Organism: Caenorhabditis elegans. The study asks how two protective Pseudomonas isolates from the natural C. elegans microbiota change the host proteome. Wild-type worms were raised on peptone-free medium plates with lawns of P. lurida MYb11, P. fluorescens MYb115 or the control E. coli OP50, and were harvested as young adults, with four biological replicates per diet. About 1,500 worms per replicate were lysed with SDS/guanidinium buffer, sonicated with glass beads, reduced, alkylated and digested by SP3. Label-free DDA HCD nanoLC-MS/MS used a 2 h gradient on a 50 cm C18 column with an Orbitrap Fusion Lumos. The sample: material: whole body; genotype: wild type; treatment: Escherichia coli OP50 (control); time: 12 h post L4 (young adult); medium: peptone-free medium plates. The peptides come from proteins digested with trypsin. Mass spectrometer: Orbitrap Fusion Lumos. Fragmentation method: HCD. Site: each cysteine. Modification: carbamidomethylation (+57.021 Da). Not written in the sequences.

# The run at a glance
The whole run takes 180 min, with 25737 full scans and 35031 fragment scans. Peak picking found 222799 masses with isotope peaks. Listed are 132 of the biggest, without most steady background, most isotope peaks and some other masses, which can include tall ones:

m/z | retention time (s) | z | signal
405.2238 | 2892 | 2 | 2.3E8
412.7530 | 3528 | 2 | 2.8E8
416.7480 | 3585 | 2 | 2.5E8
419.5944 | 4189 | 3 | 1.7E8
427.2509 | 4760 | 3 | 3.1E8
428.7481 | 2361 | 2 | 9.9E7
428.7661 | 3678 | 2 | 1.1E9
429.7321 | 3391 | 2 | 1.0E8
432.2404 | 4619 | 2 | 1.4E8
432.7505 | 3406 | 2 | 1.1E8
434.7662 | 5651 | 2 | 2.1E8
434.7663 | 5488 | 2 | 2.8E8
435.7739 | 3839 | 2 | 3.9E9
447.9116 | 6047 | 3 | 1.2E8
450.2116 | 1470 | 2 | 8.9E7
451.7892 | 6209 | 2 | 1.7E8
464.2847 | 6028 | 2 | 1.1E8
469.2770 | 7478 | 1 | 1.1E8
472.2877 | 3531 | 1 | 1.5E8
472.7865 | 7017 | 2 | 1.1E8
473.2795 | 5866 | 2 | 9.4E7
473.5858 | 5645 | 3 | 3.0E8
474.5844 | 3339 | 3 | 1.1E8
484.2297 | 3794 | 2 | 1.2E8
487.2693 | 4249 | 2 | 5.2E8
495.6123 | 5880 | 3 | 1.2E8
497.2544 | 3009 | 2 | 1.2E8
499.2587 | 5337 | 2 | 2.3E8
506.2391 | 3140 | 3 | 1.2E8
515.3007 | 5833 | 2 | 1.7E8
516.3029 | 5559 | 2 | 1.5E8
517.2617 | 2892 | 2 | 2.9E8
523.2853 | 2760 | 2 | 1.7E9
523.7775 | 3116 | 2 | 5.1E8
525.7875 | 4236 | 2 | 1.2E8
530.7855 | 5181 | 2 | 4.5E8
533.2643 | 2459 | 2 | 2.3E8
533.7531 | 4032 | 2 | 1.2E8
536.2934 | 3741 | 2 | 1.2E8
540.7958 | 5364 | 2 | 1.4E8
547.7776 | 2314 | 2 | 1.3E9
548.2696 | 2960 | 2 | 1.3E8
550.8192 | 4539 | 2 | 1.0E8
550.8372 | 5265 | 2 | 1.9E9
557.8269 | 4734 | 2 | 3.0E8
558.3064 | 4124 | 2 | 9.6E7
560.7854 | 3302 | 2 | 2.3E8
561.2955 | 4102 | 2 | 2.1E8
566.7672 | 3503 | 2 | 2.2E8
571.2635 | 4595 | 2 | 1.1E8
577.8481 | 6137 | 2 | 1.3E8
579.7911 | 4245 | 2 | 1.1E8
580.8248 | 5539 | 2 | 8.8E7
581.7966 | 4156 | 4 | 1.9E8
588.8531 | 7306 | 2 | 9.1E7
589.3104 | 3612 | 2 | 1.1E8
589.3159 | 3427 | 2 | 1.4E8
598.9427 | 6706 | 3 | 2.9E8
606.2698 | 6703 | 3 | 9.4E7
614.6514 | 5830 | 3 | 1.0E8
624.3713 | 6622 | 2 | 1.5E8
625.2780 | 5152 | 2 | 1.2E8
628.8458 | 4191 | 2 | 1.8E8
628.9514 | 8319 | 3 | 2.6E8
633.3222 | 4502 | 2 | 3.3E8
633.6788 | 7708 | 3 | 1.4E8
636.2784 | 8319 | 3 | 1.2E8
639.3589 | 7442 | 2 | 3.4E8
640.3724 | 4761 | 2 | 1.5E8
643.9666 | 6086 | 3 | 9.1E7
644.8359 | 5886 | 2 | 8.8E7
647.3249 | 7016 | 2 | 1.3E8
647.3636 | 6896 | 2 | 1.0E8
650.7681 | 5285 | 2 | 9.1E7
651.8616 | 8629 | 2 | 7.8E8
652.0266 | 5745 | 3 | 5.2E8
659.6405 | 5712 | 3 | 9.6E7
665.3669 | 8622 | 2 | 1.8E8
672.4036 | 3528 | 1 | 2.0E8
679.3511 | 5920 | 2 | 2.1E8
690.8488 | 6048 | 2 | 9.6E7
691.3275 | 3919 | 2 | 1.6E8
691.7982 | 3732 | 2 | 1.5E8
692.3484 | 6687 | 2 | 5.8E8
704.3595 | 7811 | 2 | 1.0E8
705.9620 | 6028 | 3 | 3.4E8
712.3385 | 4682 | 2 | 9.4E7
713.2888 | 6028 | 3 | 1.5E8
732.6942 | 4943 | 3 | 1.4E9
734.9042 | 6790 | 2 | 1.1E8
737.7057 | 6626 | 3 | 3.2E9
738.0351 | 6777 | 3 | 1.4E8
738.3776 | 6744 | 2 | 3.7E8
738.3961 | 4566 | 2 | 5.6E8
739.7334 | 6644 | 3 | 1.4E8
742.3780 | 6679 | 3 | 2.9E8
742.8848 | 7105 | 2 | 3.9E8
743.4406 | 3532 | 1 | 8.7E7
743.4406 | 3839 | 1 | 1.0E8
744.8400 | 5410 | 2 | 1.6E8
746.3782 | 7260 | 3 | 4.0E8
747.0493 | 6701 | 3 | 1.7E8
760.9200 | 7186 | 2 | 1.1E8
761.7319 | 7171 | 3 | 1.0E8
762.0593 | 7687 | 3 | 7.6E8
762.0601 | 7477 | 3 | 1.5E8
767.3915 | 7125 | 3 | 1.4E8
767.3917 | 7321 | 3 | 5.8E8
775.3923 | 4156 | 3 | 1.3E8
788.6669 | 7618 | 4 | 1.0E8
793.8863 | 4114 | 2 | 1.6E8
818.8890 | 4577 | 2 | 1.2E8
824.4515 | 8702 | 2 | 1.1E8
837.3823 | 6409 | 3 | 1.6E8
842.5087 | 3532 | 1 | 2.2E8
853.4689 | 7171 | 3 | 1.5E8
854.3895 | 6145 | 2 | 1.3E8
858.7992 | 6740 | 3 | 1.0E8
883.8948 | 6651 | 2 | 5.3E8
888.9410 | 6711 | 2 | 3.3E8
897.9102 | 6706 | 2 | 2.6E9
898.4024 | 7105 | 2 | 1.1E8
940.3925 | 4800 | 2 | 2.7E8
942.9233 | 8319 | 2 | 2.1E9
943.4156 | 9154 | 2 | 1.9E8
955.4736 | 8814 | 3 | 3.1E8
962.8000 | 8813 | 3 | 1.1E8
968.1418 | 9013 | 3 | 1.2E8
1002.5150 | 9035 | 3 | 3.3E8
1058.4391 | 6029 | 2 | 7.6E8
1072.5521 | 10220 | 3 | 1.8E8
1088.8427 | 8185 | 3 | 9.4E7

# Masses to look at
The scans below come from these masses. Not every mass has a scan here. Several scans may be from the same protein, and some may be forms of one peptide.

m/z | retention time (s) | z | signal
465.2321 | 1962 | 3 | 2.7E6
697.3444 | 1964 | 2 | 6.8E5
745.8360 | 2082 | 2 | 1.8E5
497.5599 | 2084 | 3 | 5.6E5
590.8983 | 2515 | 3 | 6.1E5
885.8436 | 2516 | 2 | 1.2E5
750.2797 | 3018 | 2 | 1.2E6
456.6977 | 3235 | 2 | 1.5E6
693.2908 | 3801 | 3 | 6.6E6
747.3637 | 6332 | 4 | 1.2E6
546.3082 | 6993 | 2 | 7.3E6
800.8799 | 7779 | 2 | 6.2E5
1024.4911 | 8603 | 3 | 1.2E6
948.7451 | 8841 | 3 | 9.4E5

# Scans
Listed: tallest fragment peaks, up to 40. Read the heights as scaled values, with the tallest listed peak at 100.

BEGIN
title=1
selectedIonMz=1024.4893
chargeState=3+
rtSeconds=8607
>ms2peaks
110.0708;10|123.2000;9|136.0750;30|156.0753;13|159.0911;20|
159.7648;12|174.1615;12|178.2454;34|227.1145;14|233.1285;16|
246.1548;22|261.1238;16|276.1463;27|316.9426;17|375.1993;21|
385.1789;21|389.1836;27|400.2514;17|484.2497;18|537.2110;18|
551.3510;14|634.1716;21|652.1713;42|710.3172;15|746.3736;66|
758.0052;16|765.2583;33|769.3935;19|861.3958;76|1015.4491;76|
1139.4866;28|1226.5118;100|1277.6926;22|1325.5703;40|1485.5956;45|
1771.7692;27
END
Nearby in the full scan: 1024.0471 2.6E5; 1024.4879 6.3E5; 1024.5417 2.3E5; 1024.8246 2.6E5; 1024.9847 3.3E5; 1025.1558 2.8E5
Proposed peptide: LTINPVQLSDAGTYICVSDYN[Deamidated]GNTVEAR (confidence 0.90)
Explained peaks: 136.08 [imm(Y)]; 246.15 [y2]; 375.20 [y3]; 746.37 [y7]; 861.40 [y8]; 1139.49 [y10]; 1226.51 [y11]; 1325.57 [y12]; 1485.60 [y13]

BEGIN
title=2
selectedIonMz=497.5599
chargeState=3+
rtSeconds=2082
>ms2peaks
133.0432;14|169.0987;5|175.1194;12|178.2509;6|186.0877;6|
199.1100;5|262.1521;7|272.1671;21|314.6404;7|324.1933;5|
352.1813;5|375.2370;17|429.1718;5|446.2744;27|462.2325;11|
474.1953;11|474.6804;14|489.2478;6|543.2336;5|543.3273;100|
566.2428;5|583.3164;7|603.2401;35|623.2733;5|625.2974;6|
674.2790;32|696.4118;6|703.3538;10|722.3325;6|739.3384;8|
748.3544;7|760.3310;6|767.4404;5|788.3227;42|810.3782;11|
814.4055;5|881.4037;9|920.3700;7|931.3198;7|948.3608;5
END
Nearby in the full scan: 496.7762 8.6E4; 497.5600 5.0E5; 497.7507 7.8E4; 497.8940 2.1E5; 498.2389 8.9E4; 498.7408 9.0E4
Proposed peptide: DRSDEANCPAISR (confidence 0.99)
Explained peaks: 133.04 [imm(C(cam))]; 169.10 [int(PA)]; 175.12 [y1]; 186.09 [int(AN)]; 262.15 [y2]; 272.17 [y5²⁺]; 352.18 [y6²⁺]; 375.24 [y3]; 446.27 [y4]; 474.20 [b4]; 474.68 [b8²⁺]; 543.33 [y5]; 603.24 [b5]; 674.28 [b6]; 703.35 [y6]; 760.33 [a7]; 788.32 [b7]; 931.32 [b8-NH3]; 948.36 [b8]

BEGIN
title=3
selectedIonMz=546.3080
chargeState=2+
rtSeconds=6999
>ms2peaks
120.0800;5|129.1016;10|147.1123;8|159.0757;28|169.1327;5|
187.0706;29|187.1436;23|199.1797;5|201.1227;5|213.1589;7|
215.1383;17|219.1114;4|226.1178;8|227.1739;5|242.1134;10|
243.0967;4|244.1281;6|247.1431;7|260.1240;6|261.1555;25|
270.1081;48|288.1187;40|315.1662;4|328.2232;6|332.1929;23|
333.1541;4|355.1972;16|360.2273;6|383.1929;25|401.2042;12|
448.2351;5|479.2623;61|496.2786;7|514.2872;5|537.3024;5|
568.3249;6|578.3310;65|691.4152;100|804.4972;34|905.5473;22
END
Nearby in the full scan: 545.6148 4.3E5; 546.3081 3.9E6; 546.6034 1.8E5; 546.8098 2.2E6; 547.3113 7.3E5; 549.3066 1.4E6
Proposed peptide: DATLLVFANK (confidence 0.99)
Explained peaks: 120.08 [imm(F)]; 129.10 [y1-H2O]; 147.11 [y1]; 159.08 [a2]; 187.07 [b2]; 187.14 [int(TL-CO)]; 199.18 [int(LL-CO)]; 213.16 [int(LV)]; 215.14 [int(TL)]; 219.11 [int(FA)]; 227.17 [int(LL)]; 244.13 [y2-NH3]; 247.14 [int(VF)]; 260.12 [a3]; 261.16 [y2]; 270.11 [b3-H2O]; 288.12 [b3]; 315.17 [y3-NH3]; 328.22 [int(TLL)]; 332.19 [y3]; 333.15 [int(FAN)]; 360.23 [int(LVF)]; 383.19 [b4-H2O]; 401.20 [b4]; 479.26 [y4]; 496.28 [b5-H2O]; 514.29 [b5]; 537.30 [parent-H2O²⁺]; 578.33 [y5]; 691.42 [y6]; 804.50 [y7]; 905.55 [y8]

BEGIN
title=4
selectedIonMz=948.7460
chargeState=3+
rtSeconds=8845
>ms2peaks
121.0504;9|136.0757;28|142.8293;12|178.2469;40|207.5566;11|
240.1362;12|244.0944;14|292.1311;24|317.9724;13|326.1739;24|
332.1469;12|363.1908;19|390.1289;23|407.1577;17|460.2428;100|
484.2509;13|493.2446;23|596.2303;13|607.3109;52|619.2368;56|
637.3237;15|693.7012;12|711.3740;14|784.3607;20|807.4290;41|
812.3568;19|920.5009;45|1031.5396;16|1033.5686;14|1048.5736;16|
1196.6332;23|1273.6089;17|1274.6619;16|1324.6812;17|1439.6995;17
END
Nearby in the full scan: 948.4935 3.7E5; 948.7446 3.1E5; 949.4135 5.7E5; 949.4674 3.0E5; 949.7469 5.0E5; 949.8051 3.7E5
Proposed peptide: [Gln->pyro-Glu]-QTYQDIDSDDDDTSDVQITVFPSEK (confidence 0.90)
Explained peaks: 136.08 [imm(Y)]; 244.09 [int(QD)]; 292.13 [int(YQ)]; 363.19 [y3]; 407.16 [int(YQD)]; 460.24 [y4]; 607.31 [y5]; 619.24 [b5]; 807.43 [y7]; 1031.54 [y9-NH3]; 1048.57 [y9]

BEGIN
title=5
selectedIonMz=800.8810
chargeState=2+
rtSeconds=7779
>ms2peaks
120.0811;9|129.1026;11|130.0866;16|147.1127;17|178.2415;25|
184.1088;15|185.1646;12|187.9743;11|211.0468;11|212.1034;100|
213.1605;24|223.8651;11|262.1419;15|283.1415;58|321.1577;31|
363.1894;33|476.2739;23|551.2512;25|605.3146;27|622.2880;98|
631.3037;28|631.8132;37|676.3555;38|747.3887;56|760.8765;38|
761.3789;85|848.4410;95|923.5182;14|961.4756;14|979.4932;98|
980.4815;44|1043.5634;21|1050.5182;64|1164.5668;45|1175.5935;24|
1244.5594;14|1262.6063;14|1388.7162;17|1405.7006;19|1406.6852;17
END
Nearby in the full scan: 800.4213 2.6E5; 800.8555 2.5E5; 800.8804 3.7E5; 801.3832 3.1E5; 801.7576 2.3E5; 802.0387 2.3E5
Proposed peptide: [Gln->pyro-Glu]-QDLPNAMTAAELTDK (confidence 0.99)
Explained peaks: 129.10 [y1-H2O]; 130.09 [y1-NH3]; 147.11 [y1]; 184.11 [int(PN-CO)]; 212.10 [int(PN)]; 262.14 [y2]; 283.14 [int(PNA)]; 363.19 [y3]; 476.27 [y4]; 551.25 [b5]; 605.31 [y5]; 622.29 [b6]; 631.30 [y12²⁺]; 676.36 [y6]; 747.39 [y7]; 848.44 [y8]; 961.48 [y9-H2O]; 979.49 [y9]; 1050.52 [y10]; 1164.57 [y11]

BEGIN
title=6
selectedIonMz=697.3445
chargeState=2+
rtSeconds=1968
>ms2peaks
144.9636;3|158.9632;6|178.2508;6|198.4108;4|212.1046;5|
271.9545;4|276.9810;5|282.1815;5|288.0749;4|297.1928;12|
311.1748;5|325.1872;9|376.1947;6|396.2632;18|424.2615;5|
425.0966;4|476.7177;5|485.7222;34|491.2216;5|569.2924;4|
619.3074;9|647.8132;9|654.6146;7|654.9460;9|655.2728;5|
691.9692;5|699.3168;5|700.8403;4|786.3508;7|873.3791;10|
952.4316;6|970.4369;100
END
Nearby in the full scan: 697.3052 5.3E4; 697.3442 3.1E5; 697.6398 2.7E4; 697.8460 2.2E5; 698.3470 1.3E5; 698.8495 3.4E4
Proposed peptide: VGGPLPSSAHDSGGR (confidence 0.99)
Explained peaks: 212.10 [int(GGP)]; 311.17 [b4]; 325.19 [int(GGPL)]; 376.19 [y4]; 396.26 [a5]; 424.26 [b5]; 476.72 [y10-H2O²⁺]; 485.72 [y10²⁺]; 491.22 [y5]; 619.31 [y13²⁺]; 647.81 [y14²⁺]; 699.32 [y7]; 786.35 [y8]; 873.38 [y9]; 952.43 [y10-H2O]; 970.44 [y10]

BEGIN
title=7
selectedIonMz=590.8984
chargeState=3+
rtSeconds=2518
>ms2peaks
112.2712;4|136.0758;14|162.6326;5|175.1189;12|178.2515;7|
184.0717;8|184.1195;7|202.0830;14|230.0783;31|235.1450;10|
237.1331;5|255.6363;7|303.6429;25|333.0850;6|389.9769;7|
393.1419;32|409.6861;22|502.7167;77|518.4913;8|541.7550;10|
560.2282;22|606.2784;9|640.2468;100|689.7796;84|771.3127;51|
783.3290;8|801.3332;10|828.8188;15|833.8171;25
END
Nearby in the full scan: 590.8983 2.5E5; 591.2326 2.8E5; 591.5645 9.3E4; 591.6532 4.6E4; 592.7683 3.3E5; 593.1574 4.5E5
Proposed peptide: NDYVCDGEPDCRDR (confidence 0.99)
Explained peaks: 136.08 [imm(Y)]; 175.12 [y1]; 202.08 [a2]; 230.08 [b2]; 303.64 [y4²⁺]; 333.09 [int(CDG)]; 393.14 [b3]; 409.69 [y6²⁺]; 502.72 [y8²⁺]; 560.23 [y9²⁺]; 606.28 [y4]; 640.25 [y10²⁺]; 689.78 [y11²⁺]; 771.31 [y12²⁺]; 801.33 [y6-NH3]; 828.82 [y13²⁺]

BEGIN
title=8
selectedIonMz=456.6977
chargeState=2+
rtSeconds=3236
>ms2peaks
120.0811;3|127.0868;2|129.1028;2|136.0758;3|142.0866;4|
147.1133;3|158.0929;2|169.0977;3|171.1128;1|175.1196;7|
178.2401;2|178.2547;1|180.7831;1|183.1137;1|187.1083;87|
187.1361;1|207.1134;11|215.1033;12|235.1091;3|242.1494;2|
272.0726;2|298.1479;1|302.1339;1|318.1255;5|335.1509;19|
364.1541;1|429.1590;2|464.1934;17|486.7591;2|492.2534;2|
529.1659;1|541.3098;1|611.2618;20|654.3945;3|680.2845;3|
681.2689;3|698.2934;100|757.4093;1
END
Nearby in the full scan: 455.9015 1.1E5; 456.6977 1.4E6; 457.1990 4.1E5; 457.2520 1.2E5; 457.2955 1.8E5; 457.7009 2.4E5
Proposed peptide: DVSFECR (confidence 0.99)
Explained peaks: 120.08 [imm(F)]; 158.09 [y1-NH3]; 175.12 [y1]; 187.11 [a2]; 207.11 [int(SF-CO)]; 215.10 [b2]; 235.11 [int(SF)]; 302.13 [b3]; 318.13 [y2-NH3]; 335.15 [y2]; 364.15 [int(SFE)]; 464.19 [y3]; 611.26 [y4]; 680.28 [y5-H2O]; 681.27 [y5-NH3]; 698.29 [y5]

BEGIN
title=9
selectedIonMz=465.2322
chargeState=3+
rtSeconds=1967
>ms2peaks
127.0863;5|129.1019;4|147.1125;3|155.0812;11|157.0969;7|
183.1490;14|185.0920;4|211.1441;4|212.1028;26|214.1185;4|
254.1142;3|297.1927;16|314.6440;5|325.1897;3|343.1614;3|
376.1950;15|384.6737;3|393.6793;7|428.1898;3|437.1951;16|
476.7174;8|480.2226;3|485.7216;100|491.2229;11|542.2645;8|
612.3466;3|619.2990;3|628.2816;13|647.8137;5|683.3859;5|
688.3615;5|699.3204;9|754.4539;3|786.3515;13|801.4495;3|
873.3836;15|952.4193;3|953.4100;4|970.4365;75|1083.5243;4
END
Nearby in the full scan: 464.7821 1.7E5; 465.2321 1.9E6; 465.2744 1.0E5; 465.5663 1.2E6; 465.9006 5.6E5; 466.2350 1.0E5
Same neutral mass as scan 6, in a different charge state and at about the same time. The peaks in common include that scan's y5, y7, y8, y9, y10, y10²⁺, y13²⁺ and y14²⁺.
Proposed peptide: VGGPLPSSAHDSGGR (confidence 0.99)
Explained peaks: 127.09 [int(GP-CO)]; 129.10 [a2]; 155.08 [int(GP)]; 157.10 [b2]; 183.15 [int(PL-CO)]; 185.09 [int(PS)]; 211.14 [int(PL)]; 212.10 [int(GGP)]; 214.12 [b3]; 314.64 [y6²⁺]; 325.19 [int(GGPL)]; 343.16 [int(PSSA)]; 376.20 [y4]; 384.67 [y8-H2O²⁺]; 393.68 [y8²⁺]; 428.19 [y9-H2O²⁺]; 437.20 [y9²⁺]; 476.72 [y10-H2O²⁺]; 480.22 [int(PSSAH)]; 485.72 [y10²⁺]; 491.22 [y5]; 542.26 [y11²⁺]; 619.30 [y13²⁺]; 628.28 [y6]; 647.81 [y14²⁺]; 699.32 [y7]; 786.35 [y8]; 873.38 [y9]; 952.42 [y10-H2O]; 953.41 [y10-NH3]; 970.44 [y10]; 1083.52 [y11]

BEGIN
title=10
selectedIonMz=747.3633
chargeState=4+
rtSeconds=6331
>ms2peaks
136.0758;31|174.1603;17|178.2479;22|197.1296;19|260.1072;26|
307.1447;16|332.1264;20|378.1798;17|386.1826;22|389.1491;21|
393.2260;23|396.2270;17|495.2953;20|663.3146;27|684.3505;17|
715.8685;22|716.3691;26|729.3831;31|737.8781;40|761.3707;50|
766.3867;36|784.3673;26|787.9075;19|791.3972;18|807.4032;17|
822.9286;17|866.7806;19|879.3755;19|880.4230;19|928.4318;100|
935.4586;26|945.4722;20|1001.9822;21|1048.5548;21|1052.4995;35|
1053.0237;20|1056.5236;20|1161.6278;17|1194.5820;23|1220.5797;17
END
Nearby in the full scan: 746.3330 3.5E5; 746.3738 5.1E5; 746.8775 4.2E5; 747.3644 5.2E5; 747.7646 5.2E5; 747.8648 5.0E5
Proposed peptide: VCEPIGQVTNEDITFVQKPHEGDFAR (confidence 0.90)
Explained peaks: 260.11 [b2]; 389.15 [b3]; 393.23 [y3]; 396.23 [int(PIGQ)]; 495.30 [int(PIGQV)]; 715.87 [y12²⁺]; 716.37 [y12²⁺+i]; 766.39 [y13²⁺]; 784.37 [b7]; 822.93 [y14²⁺]; 866.78 [y23³⁺]; 928.43 [y8]; 1001.98 [y17²⁺]; 1052.50 [y18²⁺]; 1056.52 [y9]; 1194.58 [y21²⁺]

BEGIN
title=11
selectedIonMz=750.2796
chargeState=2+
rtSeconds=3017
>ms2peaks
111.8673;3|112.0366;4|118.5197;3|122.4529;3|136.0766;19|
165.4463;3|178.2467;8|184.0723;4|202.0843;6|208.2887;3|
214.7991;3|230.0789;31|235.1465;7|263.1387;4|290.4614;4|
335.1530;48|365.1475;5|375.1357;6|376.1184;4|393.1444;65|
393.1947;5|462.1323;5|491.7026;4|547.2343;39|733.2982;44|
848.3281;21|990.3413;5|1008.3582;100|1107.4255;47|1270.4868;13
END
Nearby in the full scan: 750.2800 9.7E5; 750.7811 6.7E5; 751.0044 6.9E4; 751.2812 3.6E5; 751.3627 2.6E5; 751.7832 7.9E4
Against scan 7, the neutral mass is about 271.13 Da lighter. Recurring here: scan 7's b2 and b3. Shifted by that mass: that scan's y4 to 335.15 (y2 here).
Proposed peptide: NDYVCDGEPDCR (confidence 0.99)
Explained peaks: 136.08 [imm(Y)]; 202.08 [a2]; 230.08 [b2]; 235.15 [int(YV-CO)]; 263.14 [int(YV)]; 335.15 [y2]; 365.15 [a3]; 375.14 [b3-H2O]; 376.12 [b3-NH3]; 393.14 [b3]; 462.13 [int(CDGE)]; 547.23 [y4]; 733.30 [y6]; 848.33 [y7]; 990.34 [y8-H2O]; 1008.36 [y8]; 1107.43 [y9]; 1270.49 [y10]

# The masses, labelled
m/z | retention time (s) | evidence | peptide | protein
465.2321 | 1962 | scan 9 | VGGPLPSSAHDSGGR | unc-52
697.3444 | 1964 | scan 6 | VGGPLPSSAHDSGGR | unc-52
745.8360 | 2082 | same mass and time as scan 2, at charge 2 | DRSDEANCPAISR | unc-52
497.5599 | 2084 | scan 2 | DRSDEANCPAISR | unc-52
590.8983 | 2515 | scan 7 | NDYVCDGEPDCRDR | unc-52
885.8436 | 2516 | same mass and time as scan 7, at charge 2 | NDYVCDGEPDCRDR | unc-52
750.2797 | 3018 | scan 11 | NDYVCDGEPDCR | unc-52
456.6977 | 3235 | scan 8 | DVSFECR | unc-52
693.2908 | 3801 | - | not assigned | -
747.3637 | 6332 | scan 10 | VCEPIGQVTNEDITFVQKPHEGDFAR | a variant or close relative of unc-52
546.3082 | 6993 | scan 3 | DATLLVFANK | arf-5
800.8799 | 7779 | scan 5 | [Gln->pyro-Glu]-QDLPNAMTAAELTDK | arf-5
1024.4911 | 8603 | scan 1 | LTINPVQLSDAGTYICVSDYN[Deamidated]GNTVEAR | unc-52
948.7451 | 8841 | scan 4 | [Gln->pyro-Glu]-QTYQDIDSDDDDTSDVQITVFPSEK | unc-52

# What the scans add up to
- Scans 1, 2, 4, 6, 7, 8, 9, 10 and 11: 8 peptides of Basement membrane proteoglycan (unc-52, Q06561) or of its close relatives.
- Scans 3 and 5: 2 peptides of ADP-ribosylation factor (arf-5, G5EFK4). These scans cover residues 118-142 of its 180 residues.